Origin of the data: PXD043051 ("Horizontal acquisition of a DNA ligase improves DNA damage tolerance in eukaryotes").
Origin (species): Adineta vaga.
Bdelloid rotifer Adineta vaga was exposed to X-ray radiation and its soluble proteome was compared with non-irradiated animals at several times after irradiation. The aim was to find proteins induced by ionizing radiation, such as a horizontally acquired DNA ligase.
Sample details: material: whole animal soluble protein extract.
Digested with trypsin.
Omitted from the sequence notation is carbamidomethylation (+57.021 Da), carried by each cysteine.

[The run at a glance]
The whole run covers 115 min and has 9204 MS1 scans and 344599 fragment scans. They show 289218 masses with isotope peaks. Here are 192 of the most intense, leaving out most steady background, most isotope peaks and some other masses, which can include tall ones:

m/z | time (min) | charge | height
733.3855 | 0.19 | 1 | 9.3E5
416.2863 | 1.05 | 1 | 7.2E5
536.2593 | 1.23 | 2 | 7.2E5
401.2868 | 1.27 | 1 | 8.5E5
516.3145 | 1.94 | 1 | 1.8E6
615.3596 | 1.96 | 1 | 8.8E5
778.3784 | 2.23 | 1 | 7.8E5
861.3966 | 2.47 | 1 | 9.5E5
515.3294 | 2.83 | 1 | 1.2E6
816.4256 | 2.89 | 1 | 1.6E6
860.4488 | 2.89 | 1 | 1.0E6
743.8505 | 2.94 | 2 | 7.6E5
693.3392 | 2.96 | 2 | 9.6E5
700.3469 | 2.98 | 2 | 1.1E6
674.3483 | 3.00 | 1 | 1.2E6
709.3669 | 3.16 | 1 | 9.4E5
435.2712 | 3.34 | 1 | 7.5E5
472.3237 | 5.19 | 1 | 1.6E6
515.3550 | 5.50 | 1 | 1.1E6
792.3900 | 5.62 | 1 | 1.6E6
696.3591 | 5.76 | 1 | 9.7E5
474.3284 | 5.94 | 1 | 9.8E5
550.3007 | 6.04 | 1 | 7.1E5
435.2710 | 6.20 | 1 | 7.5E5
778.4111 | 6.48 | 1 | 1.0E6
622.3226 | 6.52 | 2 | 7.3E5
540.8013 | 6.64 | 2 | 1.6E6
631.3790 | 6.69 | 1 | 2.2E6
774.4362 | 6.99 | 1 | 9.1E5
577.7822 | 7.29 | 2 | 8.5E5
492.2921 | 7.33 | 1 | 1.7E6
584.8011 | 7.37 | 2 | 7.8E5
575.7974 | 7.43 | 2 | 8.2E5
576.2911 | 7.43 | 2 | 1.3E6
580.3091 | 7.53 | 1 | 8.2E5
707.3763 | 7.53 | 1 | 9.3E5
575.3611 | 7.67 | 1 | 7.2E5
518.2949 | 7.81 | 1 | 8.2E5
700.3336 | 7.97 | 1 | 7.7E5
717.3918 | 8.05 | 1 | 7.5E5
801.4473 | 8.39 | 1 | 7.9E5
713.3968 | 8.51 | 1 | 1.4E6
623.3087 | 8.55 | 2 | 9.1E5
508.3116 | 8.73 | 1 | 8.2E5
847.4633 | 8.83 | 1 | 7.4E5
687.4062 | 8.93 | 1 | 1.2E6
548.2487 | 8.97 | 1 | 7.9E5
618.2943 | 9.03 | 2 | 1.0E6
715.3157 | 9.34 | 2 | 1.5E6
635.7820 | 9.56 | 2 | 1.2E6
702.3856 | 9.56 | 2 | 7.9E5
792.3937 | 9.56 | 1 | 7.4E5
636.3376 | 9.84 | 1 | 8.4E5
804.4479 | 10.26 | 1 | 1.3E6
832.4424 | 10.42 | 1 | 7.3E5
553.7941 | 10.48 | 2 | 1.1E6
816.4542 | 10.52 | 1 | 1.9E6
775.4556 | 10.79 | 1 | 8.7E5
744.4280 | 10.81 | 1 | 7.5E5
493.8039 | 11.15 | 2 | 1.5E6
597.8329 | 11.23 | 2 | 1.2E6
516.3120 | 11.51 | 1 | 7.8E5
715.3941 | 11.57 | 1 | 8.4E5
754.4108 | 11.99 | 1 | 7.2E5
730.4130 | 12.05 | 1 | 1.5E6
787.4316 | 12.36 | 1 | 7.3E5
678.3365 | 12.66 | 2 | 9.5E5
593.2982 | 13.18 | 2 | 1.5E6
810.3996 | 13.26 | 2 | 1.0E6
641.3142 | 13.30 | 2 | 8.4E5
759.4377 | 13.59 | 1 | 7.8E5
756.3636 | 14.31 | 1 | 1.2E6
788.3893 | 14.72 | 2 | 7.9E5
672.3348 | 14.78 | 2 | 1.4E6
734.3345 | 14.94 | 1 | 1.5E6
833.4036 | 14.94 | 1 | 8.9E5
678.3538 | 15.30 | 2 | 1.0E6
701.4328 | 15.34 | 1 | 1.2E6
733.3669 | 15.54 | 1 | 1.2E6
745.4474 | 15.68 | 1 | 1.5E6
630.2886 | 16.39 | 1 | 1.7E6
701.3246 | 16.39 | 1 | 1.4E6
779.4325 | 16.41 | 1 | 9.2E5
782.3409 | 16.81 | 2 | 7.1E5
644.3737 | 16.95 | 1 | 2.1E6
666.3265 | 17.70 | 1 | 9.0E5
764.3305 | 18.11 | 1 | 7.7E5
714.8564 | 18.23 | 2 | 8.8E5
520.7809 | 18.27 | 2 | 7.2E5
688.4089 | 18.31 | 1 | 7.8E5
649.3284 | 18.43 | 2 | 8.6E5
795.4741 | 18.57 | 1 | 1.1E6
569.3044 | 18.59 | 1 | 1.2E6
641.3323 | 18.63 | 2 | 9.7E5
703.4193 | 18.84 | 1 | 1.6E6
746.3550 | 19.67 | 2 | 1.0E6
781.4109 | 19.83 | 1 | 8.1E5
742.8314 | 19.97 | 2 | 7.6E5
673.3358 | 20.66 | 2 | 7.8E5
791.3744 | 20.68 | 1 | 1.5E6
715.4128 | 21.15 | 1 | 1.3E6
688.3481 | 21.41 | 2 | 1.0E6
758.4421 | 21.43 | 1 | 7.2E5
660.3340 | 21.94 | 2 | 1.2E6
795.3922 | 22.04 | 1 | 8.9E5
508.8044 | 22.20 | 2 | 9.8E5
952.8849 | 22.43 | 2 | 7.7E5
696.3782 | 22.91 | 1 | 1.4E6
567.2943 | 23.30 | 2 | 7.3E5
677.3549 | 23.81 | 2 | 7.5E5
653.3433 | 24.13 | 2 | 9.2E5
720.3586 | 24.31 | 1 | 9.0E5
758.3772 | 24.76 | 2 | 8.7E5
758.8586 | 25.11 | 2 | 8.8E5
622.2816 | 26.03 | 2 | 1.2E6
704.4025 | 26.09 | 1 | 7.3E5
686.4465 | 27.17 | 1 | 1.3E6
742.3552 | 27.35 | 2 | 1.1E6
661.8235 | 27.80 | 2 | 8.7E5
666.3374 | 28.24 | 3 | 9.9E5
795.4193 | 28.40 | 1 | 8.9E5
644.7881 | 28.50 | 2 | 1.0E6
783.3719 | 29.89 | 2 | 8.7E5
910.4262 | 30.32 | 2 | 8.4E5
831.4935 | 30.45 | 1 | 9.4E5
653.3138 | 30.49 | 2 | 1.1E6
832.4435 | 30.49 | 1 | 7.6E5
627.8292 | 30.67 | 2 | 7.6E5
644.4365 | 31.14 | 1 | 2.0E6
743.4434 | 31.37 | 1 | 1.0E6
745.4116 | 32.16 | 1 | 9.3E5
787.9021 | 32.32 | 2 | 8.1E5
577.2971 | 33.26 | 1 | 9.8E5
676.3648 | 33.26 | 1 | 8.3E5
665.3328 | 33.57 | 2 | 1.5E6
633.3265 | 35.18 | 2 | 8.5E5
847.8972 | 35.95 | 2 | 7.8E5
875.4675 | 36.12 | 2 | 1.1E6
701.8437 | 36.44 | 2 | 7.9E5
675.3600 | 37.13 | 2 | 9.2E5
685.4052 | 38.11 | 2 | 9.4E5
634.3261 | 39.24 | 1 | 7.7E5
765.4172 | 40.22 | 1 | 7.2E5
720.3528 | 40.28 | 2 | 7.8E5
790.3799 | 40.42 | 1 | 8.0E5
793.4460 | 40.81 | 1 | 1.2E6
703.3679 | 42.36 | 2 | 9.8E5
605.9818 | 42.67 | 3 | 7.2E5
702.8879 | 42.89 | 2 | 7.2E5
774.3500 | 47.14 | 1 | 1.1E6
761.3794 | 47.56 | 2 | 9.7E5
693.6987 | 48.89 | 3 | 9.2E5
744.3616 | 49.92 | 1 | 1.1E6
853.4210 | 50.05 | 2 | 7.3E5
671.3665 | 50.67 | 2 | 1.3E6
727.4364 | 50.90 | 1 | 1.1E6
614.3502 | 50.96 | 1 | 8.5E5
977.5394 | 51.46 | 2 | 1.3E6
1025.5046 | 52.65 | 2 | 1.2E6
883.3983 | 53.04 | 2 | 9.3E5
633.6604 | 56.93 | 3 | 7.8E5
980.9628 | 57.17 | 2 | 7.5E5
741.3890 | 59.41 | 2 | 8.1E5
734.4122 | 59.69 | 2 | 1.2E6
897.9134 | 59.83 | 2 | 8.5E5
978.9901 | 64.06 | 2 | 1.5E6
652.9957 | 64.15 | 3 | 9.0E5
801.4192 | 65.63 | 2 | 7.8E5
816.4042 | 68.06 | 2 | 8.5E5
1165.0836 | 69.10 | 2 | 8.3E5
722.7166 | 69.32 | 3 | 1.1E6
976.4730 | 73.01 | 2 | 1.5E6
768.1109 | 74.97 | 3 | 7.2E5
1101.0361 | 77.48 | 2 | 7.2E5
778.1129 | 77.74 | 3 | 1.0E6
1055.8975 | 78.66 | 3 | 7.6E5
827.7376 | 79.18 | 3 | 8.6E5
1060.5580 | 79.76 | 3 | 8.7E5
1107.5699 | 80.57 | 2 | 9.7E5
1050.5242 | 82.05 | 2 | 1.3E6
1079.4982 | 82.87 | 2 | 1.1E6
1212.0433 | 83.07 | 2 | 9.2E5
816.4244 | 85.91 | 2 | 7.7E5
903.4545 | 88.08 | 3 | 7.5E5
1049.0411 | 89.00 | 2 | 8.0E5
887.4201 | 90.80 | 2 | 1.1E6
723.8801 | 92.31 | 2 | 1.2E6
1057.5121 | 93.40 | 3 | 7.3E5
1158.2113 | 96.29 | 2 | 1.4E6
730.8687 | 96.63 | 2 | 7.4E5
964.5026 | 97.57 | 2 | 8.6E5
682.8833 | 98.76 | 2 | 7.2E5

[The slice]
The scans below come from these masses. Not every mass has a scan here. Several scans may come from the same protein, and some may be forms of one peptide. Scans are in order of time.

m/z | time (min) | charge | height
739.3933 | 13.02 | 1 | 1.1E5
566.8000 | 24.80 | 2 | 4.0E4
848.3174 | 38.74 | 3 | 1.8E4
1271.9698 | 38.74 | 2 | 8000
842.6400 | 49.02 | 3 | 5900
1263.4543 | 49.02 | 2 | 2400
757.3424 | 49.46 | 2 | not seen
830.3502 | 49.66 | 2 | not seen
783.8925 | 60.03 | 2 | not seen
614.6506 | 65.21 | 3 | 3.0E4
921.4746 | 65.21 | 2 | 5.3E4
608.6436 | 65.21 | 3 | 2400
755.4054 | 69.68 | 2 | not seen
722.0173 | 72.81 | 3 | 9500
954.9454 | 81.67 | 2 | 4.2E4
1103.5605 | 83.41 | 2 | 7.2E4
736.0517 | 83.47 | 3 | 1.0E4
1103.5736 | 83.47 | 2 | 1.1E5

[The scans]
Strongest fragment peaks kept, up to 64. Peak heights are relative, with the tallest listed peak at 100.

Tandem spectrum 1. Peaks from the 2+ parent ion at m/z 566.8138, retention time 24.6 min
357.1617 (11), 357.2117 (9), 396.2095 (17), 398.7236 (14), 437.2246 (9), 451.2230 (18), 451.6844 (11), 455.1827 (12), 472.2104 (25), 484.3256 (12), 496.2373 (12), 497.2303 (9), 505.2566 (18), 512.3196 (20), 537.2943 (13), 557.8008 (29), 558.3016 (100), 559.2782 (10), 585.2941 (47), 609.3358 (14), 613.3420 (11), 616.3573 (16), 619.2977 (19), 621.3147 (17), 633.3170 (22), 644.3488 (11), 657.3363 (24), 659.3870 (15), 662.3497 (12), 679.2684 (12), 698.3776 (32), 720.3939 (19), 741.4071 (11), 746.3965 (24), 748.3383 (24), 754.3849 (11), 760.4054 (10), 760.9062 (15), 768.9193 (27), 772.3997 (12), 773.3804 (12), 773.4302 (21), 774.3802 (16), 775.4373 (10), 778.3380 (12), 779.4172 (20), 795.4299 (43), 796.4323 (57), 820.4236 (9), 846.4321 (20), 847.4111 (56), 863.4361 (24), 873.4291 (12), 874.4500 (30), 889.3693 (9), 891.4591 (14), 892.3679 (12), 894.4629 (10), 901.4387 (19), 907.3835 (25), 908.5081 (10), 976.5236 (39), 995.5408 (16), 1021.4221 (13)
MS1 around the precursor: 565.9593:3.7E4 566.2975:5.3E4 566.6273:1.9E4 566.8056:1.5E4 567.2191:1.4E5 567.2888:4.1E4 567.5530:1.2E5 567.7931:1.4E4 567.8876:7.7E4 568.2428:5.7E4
Ranking:
- RLLEFNQGR | 75%
- something unlisted | 25%
Protein: glycine--tRNA ligase (OKA104_LOCUS15657, A0A813SB71, Adineta steineri), if the peptide is right
Annotated peaks: 484.3256 [a(4)], 512.3196 [b(4)], 558.3016 [p-NH3^2], 621.3147 [y(5)], 659.3870 [b(5)], 773.4302 [b(6)], 863.4361 [y(7)], 976.5236 [y(8)]

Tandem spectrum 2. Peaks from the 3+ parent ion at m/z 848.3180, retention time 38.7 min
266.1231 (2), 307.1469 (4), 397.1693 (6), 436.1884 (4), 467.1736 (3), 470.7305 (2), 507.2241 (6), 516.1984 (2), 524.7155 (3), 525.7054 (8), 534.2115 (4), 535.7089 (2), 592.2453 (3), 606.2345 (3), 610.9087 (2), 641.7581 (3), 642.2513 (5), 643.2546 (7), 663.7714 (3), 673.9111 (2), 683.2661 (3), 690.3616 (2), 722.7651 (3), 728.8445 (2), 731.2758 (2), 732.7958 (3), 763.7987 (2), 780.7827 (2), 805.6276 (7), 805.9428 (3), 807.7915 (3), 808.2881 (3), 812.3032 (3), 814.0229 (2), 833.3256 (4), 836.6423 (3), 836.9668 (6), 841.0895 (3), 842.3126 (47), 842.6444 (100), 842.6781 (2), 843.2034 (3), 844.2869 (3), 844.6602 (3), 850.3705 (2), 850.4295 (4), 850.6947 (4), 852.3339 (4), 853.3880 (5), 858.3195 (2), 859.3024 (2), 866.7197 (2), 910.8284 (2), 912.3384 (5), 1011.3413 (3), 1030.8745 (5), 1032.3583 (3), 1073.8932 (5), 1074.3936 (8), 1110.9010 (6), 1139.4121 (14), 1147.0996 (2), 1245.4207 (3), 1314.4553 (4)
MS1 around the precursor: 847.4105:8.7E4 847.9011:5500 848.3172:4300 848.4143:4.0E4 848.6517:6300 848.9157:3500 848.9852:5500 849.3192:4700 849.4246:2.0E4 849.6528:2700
Ranking:
- QHMSNEMAHYACDCWDAECK | 90%
Protein: glycine--tRNA ligase (OKA104_LOCUS15657, A0A813SB71, Adineta steineri)
Annotated peaks: 266.1231 [b(2)], 307.1469 [y(2)], 397.1693 [b(3)], 436.1884 [y(3)], 467.1736 [b(4)-NH3], 507.2241 [y(4)], 524.7155 [b(9)-H2O^2], 606.2345 [b(10)-H2O^2], 641.7581 [b(11)-H2O^2], 642.2513 [b(11)-NH3^2], 805.6276 [y(19)^3], 807.7915 [y(12)^2], 808.2881 [y(12)^2 iso1], 842.3126 [p-H2O^3], 842.6444 [p-NH3^3], 858.3195 [b(7)], 859.3024 [b(14)-H2O^2], 912.3384 [b(8)-NH3], 1073.8932 [y(17)^2], 1074.3936 [y(17)^2 iso1], 1139.4121 [y(18)^2], 1314.4553 [y(10)]

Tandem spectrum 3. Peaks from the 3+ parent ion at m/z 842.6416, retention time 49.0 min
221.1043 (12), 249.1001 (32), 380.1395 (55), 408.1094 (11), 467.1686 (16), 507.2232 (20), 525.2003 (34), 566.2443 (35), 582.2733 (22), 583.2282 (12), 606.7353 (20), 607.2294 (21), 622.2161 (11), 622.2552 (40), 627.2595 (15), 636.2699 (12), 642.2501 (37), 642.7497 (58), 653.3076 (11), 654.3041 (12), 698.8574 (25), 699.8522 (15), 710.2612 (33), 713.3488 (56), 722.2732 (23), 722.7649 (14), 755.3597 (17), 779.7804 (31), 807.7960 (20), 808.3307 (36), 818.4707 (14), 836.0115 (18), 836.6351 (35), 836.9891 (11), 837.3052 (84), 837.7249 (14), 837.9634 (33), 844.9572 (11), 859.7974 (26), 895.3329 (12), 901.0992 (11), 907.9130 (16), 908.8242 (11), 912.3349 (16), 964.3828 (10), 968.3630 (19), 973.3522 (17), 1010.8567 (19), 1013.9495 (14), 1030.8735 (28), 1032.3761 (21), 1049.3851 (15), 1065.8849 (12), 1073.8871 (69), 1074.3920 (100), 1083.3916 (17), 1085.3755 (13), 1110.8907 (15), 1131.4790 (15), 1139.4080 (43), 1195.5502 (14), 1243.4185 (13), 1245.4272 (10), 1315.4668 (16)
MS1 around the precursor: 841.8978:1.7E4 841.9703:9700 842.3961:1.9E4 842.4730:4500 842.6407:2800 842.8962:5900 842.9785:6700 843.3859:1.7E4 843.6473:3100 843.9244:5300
Against scan 2, the neutral mass is about 17.03 Da lighter. Shared peaks include scan 2's y(4), y(12)^2, y(17)^2 and y(18)^2. Moved by the same mass: scan 2's b(2) to 249.1001, b(3) to 380.1395.
Ranking:
- [-17.0265]-QHMSNEMAHYACDCWDAECK | 99%
Protein: glycine--tRNA ligase (OKA104_LOCUS15657, A0A813SB71, Adineta steineri)
Annotated peaks: 221.1043 [a(2)], 249.1001 [b(2)], 380.1395 [b(3)], 467.1686 [b(4)], 507.2232 [y(4)], 525.2003 [b(9)^2], 606.7353 [b(10)^2], 622.2161 [y(9)^2], 622.2552 [y(5)], 642.2501 [b(11)^2], 642.7497 [b(11)^2 iso1], 710.2612 [b(6)], 722.2732 [b(12)^2], 779.7804 [b(13)^2], 807.7960 [y(12)^2], 808.3307 [y(6)], 836.6351 [p-H2O^3], 859.7974 [b(14)^2], 908.8242 [y(14)^2], 912.3349 [b(8)], 968.3630 [y(7)], 973.3522 [y(15)^2], 1032.3761 [b(9)-NH3], 1049.3851 [b(9)], 1073.8871 [y(17)^2], 1074.3920 [y(17)^2 iso1], 1083.3916 [y(8)], 1139.4080 [y(18)^2], 1243.4185 [y(9)]

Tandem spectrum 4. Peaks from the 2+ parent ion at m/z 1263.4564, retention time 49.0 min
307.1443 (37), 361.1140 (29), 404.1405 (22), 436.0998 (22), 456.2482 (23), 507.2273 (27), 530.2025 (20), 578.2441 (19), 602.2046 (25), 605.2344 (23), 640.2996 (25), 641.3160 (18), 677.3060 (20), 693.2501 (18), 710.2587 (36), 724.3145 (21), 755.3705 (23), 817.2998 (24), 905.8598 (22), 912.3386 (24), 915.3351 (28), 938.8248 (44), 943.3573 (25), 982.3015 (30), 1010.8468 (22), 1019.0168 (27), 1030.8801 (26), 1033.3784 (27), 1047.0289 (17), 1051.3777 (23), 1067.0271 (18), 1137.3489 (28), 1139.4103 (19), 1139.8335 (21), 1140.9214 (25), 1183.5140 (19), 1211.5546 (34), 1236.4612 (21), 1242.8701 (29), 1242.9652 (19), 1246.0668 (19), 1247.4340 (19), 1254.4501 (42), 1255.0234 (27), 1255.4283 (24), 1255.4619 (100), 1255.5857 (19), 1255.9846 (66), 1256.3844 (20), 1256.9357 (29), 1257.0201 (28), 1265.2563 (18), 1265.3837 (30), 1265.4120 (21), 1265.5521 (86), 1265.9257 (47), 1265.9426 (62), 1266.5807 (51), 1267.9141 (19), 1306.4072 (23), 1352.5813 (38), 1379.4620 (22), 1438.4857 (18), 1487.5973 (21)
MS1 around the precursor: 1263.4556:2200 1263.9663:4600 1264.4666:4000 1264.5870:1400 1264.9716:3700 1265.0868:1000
The same neutral mass as scan 3, at another charge and at about the same time. Recurring here: that scan's b(6), b(8), y(4) and y(18)^2.
Ranking:
- [-17.0265]-QHMSNEMAHYACDCWDAECK | 90%
Protein: glycine--tRNA ligase (OKA104_LOCUS15657, A0A813SB71, Adineta steineri)
Annotated peaks: 307.1443 [y(2)], 507.2273 [y(4)], 710.2587 [b(6)], 912.3386 [b(8)], 1139.4103 [y(18)^2], 1254.4501 [p-H2O^2]

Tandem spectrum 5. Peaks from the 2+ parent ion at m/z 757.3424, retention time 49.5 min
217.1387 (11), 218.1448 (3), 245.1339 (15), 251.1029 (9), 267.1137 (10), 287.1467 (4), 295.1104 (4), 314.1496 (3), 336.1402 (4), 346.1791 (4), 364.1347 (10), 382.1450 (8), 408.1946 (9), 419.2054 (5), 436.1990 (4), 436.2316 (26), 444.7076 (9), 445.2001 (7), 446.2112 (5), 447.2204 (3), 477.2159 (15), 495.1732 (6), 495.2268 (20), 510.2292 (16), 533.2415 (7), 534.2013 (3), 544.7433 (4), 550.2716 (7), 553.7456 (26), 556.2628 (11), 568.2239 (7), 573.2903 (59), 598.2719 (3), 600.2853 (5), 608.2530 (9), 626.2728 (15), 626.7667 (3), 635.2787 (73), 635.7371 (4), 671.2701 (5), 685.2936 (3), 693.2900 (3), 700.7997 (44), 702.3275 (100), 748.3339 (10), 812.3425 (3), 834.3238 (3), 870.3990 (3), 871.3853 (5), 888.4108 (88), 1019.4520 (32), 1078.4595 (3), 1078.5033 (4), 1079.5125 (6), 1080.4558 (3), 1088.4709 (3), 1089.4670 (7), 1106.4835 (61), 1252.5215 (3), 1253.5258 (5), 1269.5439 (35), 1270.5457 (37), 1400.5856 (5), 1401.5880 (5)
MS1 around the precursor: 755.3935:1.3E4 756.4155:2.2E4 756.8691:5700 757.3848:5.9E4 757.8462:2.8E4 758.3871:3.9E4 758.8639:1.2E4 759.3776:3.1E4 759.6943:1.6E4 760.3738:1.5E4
Ranking:
- IMYSMWEHNFR | 99%
Protein: glycine--tRNA ligase (OKA104_LOCUS15657, A0A813SB71, Adineta steineri)
Annotated peaks: 217.1387 [a(2)], 218.1448 [a(2) iso1], 245.1339 [b(2)], 251.1029 [YS internal], 267.1137 [MY-CO internal], 295.1104 [MY internal], 364.1347 [MYS-H2O internal], 382.1450 [MYS internal], 408.1946 [b(3)], 419.2054 [y(3)-NH3], 436.1990 [y(6)-NH3^2], 436.2316 [y(3)], 444.7076 [y(6)^2], 477.2159 [b(4)-H2O], 495.2268 [b(4)], 510.2292 [y(7)^2], 534.2013 [SMWE internal], 544.7433 [y(8)-H2O^2], 553.7456 [y(8)^2], 556.2628 [y(4)-NH3], 568.2239 [YSMW internal], 573.2903 [y(4)], 598.2719 [a(5)], 608.2530 [b(5)-H2O], 626.2728 [b(5)], 626.7667 [y(9)-NH3^2], 635.2787 [y(9)^2], 700.7997 [y(10)^2], 702.3275 [y(5)], 748.3339 [p-H2O^2], 812.3425 [b(6)], 870.3990 [y(6)-H2O], 871.3853 [y(6)-NH3], 888.4108 [y(6)], 1019.4520 [y(7)], 1078.4595 [b(8)], 1088.4709 [y(8)-H2O], 1089.4670 [y(8)-NH3], 1106.4835 [y(8)], 1252.5215 [y(9)-NH3], 1253.5258 [y(9)-NH3 iso1], 1269.5439 [y(9)], 1270.5457 [y(9) iso1], 1400.5856 [y(10)], 1401.5880 [y(10) iso1]

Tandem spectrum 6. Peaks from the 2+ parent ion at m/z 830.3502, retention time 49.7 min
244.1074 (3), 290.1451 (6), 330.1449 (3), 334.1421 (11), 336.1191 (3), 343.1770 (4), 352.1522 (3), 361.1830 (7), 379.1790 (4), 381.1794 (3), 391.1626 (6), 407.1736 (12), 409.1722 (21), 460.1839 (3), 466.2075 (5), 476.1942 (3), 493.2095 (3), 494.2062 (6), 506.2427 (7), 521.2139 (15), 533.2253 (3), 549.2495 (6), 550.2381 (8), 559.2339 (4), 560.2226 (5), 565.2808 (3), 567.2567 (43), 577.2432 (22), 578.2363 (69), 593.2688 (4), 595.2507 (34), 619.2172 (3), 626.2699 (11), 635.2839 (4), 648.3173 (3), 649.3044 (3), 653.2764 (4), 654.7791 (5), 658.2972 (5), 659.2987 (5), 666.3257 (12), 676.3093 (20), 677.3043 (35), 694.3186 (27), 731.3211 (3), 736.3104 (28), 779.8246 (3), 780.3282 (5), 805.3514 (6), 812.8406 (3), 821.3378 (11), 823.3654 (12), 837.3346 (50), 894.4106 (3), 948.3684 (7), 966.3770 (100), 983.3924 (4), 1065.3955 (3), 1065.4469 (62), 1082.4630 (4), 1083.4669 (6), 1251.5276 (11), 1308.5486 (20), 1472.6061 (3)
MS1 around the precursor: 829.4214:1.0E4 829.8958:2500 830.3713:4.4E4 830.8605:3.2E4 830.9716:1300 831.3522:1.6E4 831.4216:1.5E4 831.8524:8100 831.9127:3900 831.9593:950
Ranking:
- TSYGWVECVGCADR | 99%
Protein: glycine--tRNA ligase (OKA104_LOCUS15657, A0A813SB71, Adineta steineri)
Annotated peaks: 244.1074 [GW internal], 290.1451 [y(2)], 334.1421 [b(3)-H2O], 343.1770 [y(3)-H2O], 352.1522 [b(3)], 361.1830 [y(3)], 381.1794 [a(4)], 391.1626 [b(4)-H2O], 407.1736 [YGW internal], 409.1722 [b(4)], 494.2062 [SYGW internal], 506.2427 [YGWV internal], 521.2139 [y(4)], 533.2253 [y(9)^2], 560.2226 [y(5)-H2O], 567.2567 [a(5)], 577.2432 [b(5)-H2O], 578.2363 [y(5)], 595.2507 [b(5)], 626.2699 [y(10)^2], 654.7791 [y(11)^2], 659.2987 [y(6)-H2O], 666.3257 [a(6)], 676.3093 [b(6)-H2O], 677.3043 [y(6)], 694.3186 [b(6)], 736.3104 [y(12)^2], 779.8246 [y(13)^2], 780.3282 [y(13)^2 iso1], 805.3514 [b(7)-H2O], 821.3378 [p-H2O^2], 823.3654 [b(7)], 837.3346 [y(7)], 948.3684 [y(8)-H2O], 966.3770 [y(8)], 983.3924 [b(8)], 1065.4469 [y(9)], 1082.4630 [b(9)], 1251.5276 [y(10)], 1308.5486 [y(11)]

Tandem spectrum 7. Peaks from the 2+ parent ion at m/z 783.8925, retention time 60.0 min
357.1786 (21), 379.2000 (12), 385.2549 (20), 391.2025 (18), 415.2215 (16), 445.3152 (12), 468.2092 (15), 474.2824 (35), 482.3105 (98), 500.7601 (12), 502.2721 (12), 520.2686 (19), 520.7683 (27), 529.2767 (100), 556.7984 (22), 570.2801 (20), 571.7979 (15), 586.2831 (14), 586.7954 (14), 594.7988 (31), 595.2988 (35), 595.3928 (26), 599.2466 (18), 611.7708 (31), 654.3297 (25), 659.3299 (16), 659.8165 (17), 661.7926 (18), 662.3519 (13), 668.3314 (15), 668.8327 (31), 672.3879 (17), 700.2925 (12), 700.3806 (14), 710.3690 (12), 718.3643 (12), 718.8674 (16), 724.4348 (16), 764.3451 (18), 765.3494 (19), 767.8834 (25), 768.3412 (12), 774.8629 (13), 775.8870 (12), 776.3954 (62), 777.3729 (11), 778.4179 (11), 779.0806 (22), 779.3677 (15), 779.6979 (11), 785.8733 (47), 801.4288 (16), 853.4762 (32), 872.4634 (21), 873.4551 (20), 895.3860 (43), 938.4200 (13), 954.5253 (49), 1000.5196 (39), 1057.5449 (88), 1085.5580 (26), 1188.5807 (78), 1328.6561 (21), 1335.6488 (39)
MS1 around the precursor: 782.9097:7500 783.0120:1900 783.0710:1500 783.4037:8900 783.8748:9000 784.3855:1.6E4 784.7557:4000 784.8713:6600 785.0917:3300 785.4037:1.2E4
Ranking:
- GFLRPETAQGMFVN | 99%
Protein: glycine--tRNA ligase (OKA104_LOCUS15657, A0A813SB71, Adineta steineri)
Annotated peaks: 379.2000 [y(3)], 474.2824 [b(4)], 500.7601 [b(9)^2], 520.2686 [b(10)-H2O^2], 520.7683 [b(10)-NH3^2], 529.2767 [b(10)^2], 586.2831 [b(11)-NH3^2], 594.7988 [b(11)^2], 595.2988 [b(11)^2 iso1], 659.3299 [b(12)-H2O^2], 659.8165 [b(12)-NH3^2], 668.3314 [b(12)^2], 672.3879 [a(6)], 700.3806 [b(6)], 801.4288 [b(7)], 872.4634 [b(8)], 1000.5196 [b(9)], 1057.5449 [b(10)], 1188.5807 [b(11)], 1335.6488 [b(12)]

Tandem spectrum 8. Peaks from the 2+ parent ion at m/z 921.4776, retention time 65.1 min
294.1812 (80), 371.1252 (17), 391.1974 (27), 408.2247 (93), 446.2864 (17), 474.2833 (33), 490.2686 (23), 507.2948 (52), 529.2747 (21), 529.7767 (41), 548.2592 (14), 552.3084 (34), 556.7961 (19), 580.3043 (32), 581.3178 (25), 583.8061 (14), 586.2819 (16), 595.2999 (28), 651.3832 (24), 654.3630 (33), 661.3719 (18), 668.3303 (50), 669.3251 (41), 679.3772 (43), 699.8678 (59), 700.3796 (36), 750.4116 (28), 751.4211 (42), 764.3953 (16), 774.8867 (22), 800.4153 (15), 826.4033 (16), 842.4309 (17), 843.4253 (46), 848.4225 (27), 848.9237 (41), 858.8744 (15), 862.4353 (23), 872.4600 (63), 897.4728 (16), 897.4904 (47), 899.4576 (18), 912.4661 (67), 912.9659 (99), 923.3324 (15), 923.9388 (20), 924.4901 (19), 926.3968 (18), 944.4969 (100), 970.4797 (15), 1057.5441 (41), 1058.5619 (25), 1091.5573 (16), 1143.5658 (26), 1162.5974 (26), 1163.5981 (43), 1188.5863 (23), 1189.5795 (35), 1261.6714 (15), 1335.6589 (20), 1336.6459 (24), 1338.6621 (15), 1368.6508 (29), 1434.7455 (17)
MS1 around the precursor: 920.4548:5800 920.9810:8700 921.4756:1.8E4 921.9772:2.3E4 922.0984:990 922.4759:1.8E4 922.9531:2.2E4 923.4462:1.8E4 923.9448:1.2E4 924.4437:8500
Compared with scan 7, this peptide measures about 275.17 Da heavier. The peaks in common include that scan's b(4), b(6), b(8), b(10), b(10)^2, b(11), b(12) and b(12)^2. Moved by the same mass: scan 7's y(3) to 654.3630 (y(5) here).
Ranking:
- GFLRPETAQGMFVNFK | 99%
Protein: glycine--tRNA ligase (OKA104_LOCUS15657, A0A813SB71, Adineta steineri)
Annotated peaks: 294.1812 [y(2)], 391.1974 [y(3)-NH3], 408.2247 [y(3)], 446.2864 [a(4)], 474.2833 [b(4)], 490.2686 [y(4)-NH3], 507.2948 [y(4)], 529.2747 [b(10)^2], 586.2819 [b(11)-NH3^2], 654.3630 [y(5)], 668.3303 [b(12)^2], 700.3796 [b(6)], 774.8867 [b(14)^2], 842.4309 [y(7)], 848.4225 [b(15)^2], 848.9237 [b(15)^2 iso1], 872.4600 [b(8)], 912.4661 [p-H2O^2], 912.9659 [p-NH3^2], 970.4797 [y(8)], 1057.5441 [b(10)], 1188.5863 [b(11)], 1335.6589 [b(12)], 1368.6508 [y(12)]
Apparently also in the isolation window: VLTEHVAFPELEISEK, 2+, precursor 920.99. Ions: 679.3772 [b(6)], 750.4116 [b(7)], 897.4904 [b(8)], 944.4969 [y(8)], 1091.5573 [y(9)], 1162.5974 [y(10)], 1261.6714 [y(11)]

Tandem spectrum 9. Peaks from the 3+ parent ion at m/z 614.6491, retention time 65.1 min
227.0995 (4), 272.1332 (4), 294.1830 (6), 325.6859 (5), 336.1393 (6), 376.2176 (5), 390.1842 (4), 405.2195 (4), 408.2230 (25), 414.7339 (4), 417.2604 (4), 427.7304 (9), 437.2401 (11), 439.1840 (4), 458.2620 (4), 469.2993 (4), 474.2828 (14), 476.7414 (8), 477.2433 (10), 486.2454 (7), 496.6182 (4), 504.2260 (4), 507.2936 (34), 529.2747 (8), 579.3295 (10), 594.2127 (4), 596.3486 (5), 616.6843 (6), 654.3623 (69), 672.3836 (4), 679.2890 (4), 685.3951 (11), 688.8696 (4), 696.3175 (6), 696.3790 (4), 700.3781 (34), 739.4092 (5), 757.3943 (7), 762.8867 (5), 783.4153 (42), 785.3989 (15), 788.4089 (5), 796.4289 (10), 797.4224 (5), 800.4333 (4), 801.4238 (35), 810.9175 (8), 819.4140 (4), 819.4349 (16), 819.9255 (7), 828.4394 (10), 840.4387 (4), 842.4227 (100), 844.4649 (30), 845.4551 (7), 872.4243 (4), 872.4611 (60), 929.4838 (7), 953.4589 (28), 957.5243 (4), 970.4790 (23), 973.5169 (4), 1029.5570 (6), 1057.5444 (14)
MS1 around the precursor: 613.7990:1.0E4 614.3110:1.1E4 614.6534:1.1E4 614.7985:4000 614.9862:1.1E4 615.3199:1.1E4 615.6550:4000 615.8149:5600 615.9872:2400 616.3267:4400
The same neutral mass as scan 8, in a different charge state and at about the same time. Shared peaks include that scan's b(10), b(10)^2, y(2), y(3), y(4), y(5), y(7) and y(8).
Ranking:
- GFLRPETAQGMFVNFK | 99%
Protein: glycine--tRNA ligase (OKA104_LOCUS15657, A0A813SB71, Adineta steineri)
Annotated peaks: 294.1830 [y(2)], 336.1393 [GMF internal], 408.2230 [y(3)], 417.2604 [FLR internal], 427.7304 [b(8)-H2O^2], 474.2828 [b(4)], 507.2936 [y(4)], 529.2747 [b(10)^2], 654.3623 [y(5)], 672.3836 [a(6)], 700.3781 [b(6)], 762.8867 [y(13)^2], 783.4153 [b(7)-H2O], 785.3989 [y(6)], 801.4238 [b(7)], 810.9175 [y(14)-NH3^2], 819.4349 [y(14)^2], 842.4227 [y(7)], 844.4649 [a(8)], 872.4611 [b(8)], 953.4589 [y(8)-NH3], 970.4790 [y(8)], 1057.5444 [b(10)]

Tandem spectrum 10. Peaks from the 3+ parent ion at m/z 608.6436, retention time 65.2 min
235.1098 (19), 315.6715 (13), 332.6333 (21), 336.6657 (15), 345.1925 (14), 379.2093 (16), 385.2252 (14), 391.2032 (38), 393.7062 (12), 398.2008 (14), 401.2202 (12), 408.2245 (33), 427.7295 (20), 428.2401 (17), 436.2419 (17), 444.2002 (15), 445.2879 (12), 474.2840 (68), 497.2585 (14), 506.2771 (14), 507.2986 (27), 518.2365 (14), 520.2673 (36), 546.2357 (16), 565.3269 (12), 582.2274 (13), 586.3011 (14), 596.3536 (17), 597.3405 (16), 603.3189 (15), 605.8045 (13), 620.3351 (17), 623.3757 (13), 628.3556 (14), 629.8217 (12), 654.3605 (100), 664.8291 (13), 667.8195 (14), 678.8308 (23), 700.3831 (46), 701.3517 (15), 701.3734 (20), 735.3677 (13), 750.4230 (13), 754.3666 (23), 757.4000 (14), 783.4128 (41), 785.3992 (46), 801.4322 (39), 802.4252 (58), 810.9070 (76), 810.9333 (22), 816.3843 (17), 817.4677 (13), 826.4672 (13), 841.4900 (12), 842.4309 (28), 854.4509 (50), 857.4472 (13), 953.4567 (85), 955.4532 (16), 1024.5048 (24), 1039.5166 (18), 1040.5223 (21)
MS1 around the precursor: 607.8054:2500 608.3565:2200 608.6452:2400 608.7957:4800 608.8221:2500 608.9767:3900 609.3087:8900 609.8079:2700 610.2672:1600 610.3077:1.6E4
Ranking:
- GFLRPET[-18.0106]AQGMFVNFK | 45%
- something unlisted | 55%
Protein: glycine--tRNA ligase (OKA104_LOCUS15657, A0A813SB71, Adineta steineri), if the peptide is right
Annotated peaks: 391.2032 [y(3)-NH3], 408.2245 [y(3)], 427.7295 [b(8)^2], 474.2840 [b(4)], 507.2986 [y(4)], 520.2673 [b(10)^2], 654.3605 [y(5)], 700.3831 [b(6)], 783.4128 [b(7)], 785.3992 [y(6)], 801.4322 [y(14)-H2O^2], 842.4309 [y(7)], 854.4509 [b(8)], 953.4567 [y(8)-NH3], 1024.5048 [y(9)-NH3], 1039.5166 [b(10)], 1040.5223 [b(10) iso1]

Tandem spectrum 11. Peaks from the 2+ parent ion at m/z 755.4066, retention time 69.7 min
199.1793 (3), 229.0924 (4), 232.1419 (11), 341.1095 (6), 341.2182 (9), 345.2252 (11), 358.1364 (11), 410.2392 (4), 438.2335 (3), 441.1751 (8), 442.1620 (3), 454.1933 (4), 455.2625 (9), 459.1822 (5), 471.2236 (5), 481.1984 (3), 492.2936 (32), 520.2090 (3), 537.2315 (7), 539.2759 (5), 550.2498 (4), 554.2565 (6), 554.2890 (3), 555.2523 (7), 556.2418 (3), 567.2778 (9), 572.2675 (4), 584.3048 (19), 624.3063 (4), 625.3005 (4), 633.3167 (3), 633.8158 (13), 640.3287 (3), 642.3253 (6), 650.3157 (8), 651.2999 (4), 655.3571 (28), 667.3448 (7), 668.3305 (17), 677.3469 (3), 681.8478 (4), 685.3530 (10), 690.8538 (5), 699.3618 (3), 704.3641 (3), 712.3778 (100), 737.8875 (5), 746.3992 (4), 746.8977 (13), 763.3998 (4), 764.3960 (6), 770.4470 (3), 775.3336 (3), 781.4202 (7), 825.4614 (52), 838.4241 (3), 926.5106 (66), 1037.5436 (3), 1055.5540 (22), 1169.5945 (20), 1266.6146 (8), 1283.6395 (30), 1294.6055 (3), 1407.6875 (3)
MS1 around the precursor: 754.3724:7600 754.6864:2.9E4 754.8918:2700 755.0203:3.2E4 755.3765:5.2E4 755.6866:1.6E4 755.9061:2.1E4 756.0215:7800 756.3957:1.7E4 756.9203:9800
Ranking:
- LINNETLGYFIGR | 99%
Protein: glycine--tRNA ligase (OKA104_LOCUS15657, A0A813SB71, Adineta steineri)
Annotated peaks: 199.1793 [a(2)], 229.0924 [NN internal], 232.1419 [y(2)], 341.2182 [b(3)], 345.2252 [y(3)], 358.1364 [NNE internal], 438.2335 [b(4)-NH3], 455.2625 [b(4)], 459.1822 [NNET internal], 471.2236 [INNE internal], 492.2936 [y(4)], 567.2778 [b(5)-NH3], 584.3048 [b(5)], 633.3167 [y(11)-H2O^2], 633.8158 [y(11)-NH3^2], 642.3253 [y(11)^2], 655.3571 [y(5)], 667.3448 [b(6)-H2O], 668.3305 [b(6)-NH3], 685.3530 [b(6)], 712.3778 [y(6)], 746.3992 [p-H2O^2], 746.8977 [p-NH3^2], 825.4614 [y(7)], 838.4241 [b(8)-NH3], 926.5106 [y(8)], 1037.5436 [y(9)-H2O], 1055.5540 [y(9)], 1169.5945 [y(10)], 1266.6146 [y(11)-NH3], 1283.6395 [y(11)]

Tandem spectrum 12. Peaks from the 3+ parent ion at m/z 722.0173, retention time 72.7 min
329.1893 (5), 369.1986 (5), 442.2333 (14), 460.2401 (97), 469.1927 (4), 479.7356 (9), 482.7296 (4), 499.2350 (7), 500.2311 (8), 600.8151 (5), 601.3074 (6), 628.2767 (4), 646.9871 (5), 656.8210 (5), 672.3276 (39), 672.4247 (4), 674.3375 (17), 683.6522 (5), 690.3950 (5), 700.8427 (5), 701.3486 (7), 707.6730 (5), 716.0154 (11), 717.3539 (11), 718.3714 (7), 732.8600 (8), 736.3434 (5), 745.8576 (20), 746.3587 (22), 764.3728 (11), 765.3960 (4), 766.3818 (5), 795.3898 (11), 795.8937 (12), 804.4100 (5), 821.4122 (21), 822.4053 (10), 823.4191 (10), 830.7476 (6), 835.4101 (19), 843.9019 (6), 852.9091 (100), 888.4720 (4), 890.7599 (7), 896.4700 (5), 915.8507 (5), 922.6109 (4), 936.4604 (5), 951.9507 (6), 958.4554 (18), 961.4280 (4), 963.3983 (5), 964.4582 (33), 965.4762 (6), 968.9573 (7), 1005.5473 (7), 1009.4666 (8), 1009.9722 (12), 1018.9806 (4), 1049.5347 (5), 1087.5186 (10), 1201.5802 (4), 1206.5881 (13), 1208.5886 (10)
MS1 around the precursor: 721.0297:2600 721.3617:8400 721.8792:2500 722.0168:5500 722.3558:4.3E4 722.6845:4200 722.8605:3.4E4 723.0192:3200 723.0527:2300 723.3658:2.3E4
Ranking:
- VREFTMAEIEHFVDPTDK | 99%
Protein: glycine--tRNA ligase (OKA104_LOCUS15657, A0A813SB71, Adineta steineri)
Annotated peaks: 442.2333 [y(4)-H2O], 460.2401 [y(4)], 479.7356 [y(8)^2], 482.7296 [b(8)^2], 672.3276 [b(11)^2], 674.3375 [y(6)], 700.8427 [y(12)^2], 701.3486 [y(12)^2 iso1], 716.0154 [p-H2O^3], 745.8576 [b(12)^2], 746.3587 [b(6)-H2O], 764.3728 [b(6)], 795.3898 [b(13)^2], 795.8937 [b(13)^2 iso1], 821.4122 [y(7)], 835.4101 [b(7)], 843.9019 [b(14)-H2O^2], 852.9091 [b(14)^2], 936.4604 [a(8)], 951.9507 [b(16)^2], 958.4554 [y(8)], 964.4582 [b(8)], 1009.4666 [b(17)^2], 1009.9722 [b(17)^2 iso1], 1087.5186 [y(9)], 1206.5881 [b(10)]

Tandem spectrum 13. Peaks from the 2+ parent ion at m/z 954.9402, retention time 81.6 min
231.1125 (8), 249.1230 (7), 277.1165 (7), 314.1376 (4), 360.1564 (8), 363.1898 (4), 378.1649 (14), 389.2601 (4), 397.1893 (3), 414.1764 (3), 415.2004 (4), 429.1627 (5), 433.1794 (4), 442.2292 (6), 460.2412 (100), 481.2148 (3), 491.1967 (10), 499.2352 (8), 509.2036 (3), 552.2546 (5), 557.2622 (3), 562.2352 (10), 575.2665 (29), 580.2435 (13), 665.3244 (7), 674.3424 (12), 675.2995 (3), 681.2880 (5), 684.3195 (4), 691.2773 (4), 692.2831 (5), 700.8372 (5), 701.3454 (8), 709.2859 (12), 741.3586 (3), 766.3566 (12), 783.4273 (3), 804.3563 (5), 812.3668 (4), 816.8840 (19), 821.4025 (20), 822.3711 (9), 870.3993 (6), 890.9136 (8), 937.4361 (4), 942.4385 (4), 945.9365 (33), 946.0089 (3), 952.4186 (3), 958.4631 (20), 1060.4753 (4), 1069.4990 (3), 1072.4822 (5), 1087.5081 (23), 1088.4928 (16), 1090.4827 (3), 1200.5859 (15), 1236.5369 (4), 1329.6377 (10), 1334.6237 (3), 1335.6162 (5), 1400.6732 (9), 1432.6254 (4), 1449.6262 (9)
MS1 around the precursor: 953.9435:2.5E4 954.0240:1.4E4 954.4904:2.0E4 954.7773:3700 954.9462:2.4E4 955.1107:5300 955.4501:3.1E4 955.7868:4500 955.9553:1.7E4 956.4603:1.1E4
Compared with scan 12, this peptide measures about 255.16 Da lighter. The peaks in common include that scan's y(4), y(6), y(7), y(8), y(9) and y(12)^2. Shifted by that mass: that scan's b(6) to 509.2036 (b(4) here), b(7) to 580.2435 (b(5) here), b(8) to 709.2859 (b(6) here).
Ranking:
- EFTMAEIEHFVDPTDK | 99%
Protein: glycine--tRNA ligase (OKA104_LOCUS15657, A0A813SB71, Adineta steineri)
Annotated peaks: 249.1230 [a(2)], 277.1165 [b(2)], 360.1564 [b(3)-H2O], 363.1898 [y(3)], 378.1649 [b(3)], 414.1764 [EHF internal], 429.1627 [DPTD internal], 442.2292 [y(4)-H2O], 460.2412 [y(4)], 481.2148 [a(4)], 491.1967 [b(4)-H2O], 509.2036 [b(4)], 557.2622 [y(5)-H2O], 562.2352 [b(5)-H2O], 575.2665 [y(5)], 580.2435 [b(5)], 665.3244 [y(11)^2], 674.3424 [y(6)], 681.2880 [a(6)], 691.2773 [b(6)-H2O], 700.8372 [y(12)^2], 701.3454 [y(12)^2 iso1], 709.2859 [b(6)], 766.3566 [y(13)^2], 804.3563 [b(7)-H2O], 816.8840 [y(14)^2], 821.4025 [y(7)], 822.3711 [b(7)], 945.9365 [p-H2O^2], 958.4631 [y(8)], 1069.4990 [y(9)-H2O], 1087.5081 [y(9)], 1200.5859 [y(10)], 1329.6377 [y(11)], 1334.6237 [b(11)], 1335.6162 [b(11) iso1], 1400.6732 [y(12)], 1449.6262 [b(12)]

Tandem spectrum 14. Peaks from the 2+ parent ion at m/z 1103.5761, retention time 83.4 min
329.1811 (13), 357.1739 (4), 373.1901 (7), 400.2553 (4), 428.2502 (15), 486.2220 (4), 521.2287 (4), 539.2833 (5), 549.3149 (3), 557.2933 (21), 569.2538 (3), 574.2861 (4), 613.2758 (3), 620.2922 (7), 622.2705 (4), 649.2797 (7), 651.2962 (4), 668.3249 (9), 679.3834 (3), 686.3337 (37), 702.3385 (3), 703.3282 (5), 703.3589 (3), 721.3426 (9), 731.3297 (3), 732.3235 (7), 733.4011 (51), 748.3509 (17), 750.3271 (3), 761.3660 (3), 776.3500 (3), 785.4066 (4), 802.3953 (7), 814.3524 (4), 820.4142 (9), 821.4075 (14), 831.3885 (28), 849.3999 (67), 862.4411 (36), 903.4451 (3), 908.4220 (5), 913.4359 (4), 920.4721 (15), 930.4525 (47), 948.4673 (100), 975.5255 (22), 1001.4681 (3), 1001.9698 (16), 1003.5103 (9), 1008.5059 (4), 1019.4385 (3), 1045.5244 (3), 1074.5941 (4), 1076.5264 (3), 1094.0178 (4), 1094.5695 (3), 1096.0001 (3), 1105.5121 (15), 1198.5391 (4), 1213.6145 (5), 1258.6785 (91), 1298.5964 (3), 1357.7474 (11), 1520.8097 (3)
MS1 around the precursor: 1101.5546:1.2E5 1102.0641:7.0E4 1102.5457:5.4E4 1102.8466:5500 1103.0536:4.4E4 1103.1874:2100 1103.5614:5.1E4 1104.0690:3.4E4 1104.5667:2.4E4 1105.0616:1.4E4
Ranking:
- TVQVEEYVPSVIEPSFGIGR | 99%
Protein: glycine--tRNA ligase (OKA104_LOCUS15657, A0A813SB71, Adineta steineri)
Annotated peaks: 329.1811 [b(3)], 357.1739 [QVE internal], 400.2553 [a(4)], 428.2502 [b(4)], 486.2220 [QVEE internal], 539.2833 [b(5)-H2O], 549.3149 [y(5)], 557.2933 [b(5)], 668.3249 [b(6)-H2O], 679.3834 [y(13)^2], 686.3337 [b(6)], 733.4011 [y(7)], 821.4075 [a(7)], 831.3885 [b(7)-H2O], 849.3999 [b(7)], 862.4411 [y(8)], 920.4721 [a(8)], 930.4525 [b(8)-H2O], 948.4673 [b(8)], 975.5255 [y(9)], 1003.5103 [y(18)^2], 1045.5244 [b(9)], 1074.5941 [y(10)], 1094.5695 [p-H2O^2], 1213.6145 [b(11)-H2O], 1258.6785 [y(12)], 1357.7474 [y(13)], 1520.8097 [y(14)]

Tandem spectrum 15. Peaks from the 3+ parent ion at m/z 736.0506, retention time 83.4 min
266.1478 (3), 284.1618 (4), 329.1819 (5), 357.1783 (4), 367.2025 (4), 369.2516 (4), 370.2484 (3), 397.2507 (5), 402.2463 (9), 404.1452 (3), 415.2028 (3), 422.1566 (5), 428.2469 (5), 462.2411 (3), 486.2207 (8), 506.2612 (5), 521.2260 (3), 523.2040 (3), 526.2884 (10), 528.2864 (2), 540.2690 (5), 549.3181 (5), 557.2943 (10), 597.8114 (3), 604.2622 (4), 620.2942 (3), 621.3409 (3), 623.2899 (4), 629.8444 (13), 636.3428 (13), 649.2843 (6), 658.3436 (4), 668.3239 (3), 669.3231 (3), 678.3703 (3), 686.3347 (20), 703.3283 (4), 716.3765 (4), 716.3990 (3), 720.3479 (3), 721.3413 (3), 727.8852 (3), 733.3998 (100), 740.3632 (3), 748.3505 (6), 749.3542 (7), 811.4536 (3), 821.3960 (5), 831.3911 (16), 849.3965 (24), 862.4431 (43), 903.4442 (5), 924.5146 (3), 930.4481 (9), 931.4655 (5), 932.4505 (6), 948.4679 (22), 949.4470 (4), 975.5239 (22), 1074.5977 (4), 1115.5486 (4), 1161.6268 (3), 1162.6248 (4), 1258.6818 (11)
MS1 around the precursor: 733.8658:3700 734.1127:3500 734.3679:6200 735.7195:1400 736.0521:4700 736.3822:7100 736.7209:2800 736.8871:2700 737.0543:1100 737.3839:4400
Same neutral mass as scan 14, in a different charge state and at about the same time. Shared peaks include scan 14's b(7), b(8), y(5), y(7), y(8), y(9), y(10) and y(12).
Ranking:
- TVQVEEYVPSVIEPSFGIGR | 99%
Protein: glycine--tRNA ligase (OKA104_LOCUS15657, A0A813SB71, Adineta steineri)
Annotated peaks: 266.1478 [VPS-H2O internal], 284.1618 [VPS internal], 329.1819 [b(3)], 357.1783 [QVE internal], 367.2025 [y(7)^2], 402.2463 [y(4)], 404.1452 [EEY-H2O internal], 422.1566 [EEY internal], 428.2469 [b(4)], 486.2207 [QVEE internal], 521.2260 [VEEY internal], 526.2884 [PSVIE internal], 540.2690 [b(5)-NH3], 549.3181 [y(5)], 557.2943 [b(5)], 629.8444 [y(12)^2], 636.3428 [y(6)], 658.3436 [a(6)], 668.3239 [b(6)-H2O], 686.3347 [b(6)], 716.3765 [y(7)-NH3], 733.3998 [y(7)], 831.3911 [b(7)-H2O], 849.3965 [b(7)], 862.4431 [y(8)], 930.4481 [b(8)-H2O], 948.4679 [b(8)], 975.5239 [y(9)], 1074.5977 [y(10)], 1161.6268 [y(11)], 1162.6248 [y(11) iso1], 1258.6818 [y(12)]

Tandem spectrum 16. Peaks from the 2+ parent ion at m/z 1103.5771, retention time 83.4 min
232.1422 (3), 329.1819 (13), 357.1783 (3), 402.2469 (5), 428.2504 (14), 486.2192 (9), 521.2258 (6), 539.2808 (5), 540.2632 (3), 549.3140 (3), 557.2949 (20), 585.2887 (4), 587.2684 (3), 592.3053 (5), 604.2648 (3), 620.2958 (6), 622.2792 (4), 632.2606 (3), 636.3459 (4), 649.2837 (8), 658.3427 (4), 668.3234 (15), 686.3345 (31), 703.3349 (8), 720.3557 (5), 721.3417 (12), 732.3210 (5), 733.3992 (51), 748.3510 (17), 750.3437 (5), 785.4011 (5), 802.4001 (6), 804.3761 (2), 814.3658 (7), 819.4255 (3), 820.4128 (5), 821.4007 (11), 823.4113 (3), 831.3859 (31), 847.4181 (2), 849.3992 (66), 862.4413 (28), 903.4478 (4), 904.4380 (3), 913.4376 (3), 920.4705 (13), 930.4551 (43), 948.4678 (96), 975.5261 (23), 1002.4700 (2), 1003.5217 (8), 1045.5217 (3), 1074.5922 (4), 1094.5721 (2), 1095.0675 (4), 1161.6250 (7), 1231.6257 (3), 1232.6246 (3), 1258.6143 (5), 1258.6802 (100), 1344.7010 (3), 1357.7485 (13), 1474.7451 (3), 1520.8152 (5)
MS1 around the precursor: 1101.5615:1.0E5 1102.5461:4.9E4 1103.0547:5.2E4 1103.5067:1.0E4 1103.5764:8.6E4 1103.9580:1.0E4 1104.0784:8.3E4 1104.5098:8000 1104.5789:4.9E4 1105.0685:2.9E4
Same precursor as scan 14 and at about the same time. Shared peaks include that scan's y(7), y(8), y(9), y(10), y(12), y(13), y(14) and y(18)^2.
Ranking:
- TVQVEEYVPSVIEPSFGIGR | 99%
Protein: glycine--tRNA ligase (OKA104_LOCUS15657, A0A813SB71, Adineta steineri)
Annotated peaks: 232.1422 [y(2)], 329.1819 [b(3)], 357.1783 [QVE internal], 402.2469 [y(4)], 428.2504 [b(4)], 486.2192 [QVEE internal], 521.2258 [VEEY internal], 539.2808 [b(5)-H2O], 540.2632 [b(5)-NH3], 549.3140 [y(5)], 557.2949 [b(5)], 636.3459 [y(6)], 658.3427 [a(6)], 668.3234 [b(6)-H2O], 686.3345 [b(6)], 733.3992 [y(7)], 821.4007 [a(7)], 831.3859 [b(7)-H2O], 849.3992 [b(7)], 862.4413 [y(8)], 920.4705 [a(8)], 930.4551 [b(8)-H2O], 948.4678 [b(8)], 975.5261 [y(9)], 1003.5217 [y(18)^2], 1045.5217 [b(9)], 1074.5922 [y(10)], 1094.5721 [p-H2O^2], 1095.0675 [p-NH3^2], 1161.6250 [y(11)], 1231.6257 [b(11)], 1232.6246 [b(11) iso1], 1258.6802 [y(12)], 1344.7010 [b(12)], 1357.7485 [y(13)], 1520.8152 [y(14)]

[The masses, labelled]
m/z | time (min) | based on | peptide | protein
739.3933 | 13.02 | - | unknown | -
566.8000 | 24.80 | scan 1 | RLLEFNQGR (uncertain) | glycine--tRNA ligase (A0A813SB71), if the peptide is right
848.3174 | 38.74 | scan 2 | QHMSNEMAHYACDCWDAECK | glycine--tRNA ligase (A0A813SB71)
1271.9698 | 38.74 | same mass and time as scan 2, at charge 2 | QHMSNEMAHYACDCWDAECK | glycine--tRNA ligase (A0A813SB71)
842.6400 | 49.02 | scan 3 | [-17.0265]-QHMSNEMAHYACDCWDAECK | glycine--tRNA ligase (A0A813SB71)
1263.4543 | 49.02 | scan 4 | [-17.0265]-QHMSNEMAHYACDCWDAECK | glycine--tRNA ligase (A0A813SB71)
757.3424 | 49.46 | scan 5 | IMYSMWEHNFR | glycine--tRNA ligase (A0A813SB71)
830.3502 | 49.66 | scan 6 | TSYGWVECVGCADR | glycine--tRNA ligase (A0A813SB71)
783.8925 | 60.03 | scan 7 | GFLRPETAQGMFVN | glycine--tRNA ligase (A0A813SB71)
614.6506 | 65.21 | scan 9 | GFLRPETAQGMFVNFK | glycine--tRNA ligase (A0A813SB71)
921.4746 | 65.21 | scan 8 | GFLRPETAQGMFVNFK | glycine--tRNA ligase (A0A813SB71)
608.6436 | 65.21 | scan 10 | GFLRPET[-18.0106]AQGMFVNFK (only a guess) | glycine--tRNA ligase (A0A813SB71), if the peptide is right
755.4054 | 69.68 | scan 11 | LINNETLGYFIGR | glycine--tRNA ligase (A0A813SB71)
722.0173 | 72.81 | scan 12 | VREFTMAEIEHFVDPTDK | glycine--tRNA ligase (A0A813SB71)
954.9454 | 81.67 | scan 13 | EFTMAEIEHFVDPTDK | glycine--tRNA ligase (A0A813SB71)
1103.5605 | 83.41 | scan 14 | TVQVEEYVPSVIEPSFGIGR | glycine--tRNA ligase (A0A813SB71)
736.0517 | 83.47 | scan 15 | TVQVEEYVPSVIEPSFGIGR | glycine--tRNA ligase (A0A813SB71)
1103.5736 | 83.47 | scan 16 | TVQVEEYVPSVIEPSFGIGR | glycine--tRNA ligase (A0A813SB71)

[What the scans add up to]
- Scans 2, 3, 4, 5, 6, 7, 8, 9, 11, 12, 13, 14, 15 and 16: 9 peptides of glycine--tRNA ligase (OKA104_LOCUS15657, A0A813SB71, Adineta steineri). These scans cover residues 246-261, 295-312, 352-364, 383-416 and 515-545 of its 686 residues. Scans 1 and 10 may belong here too.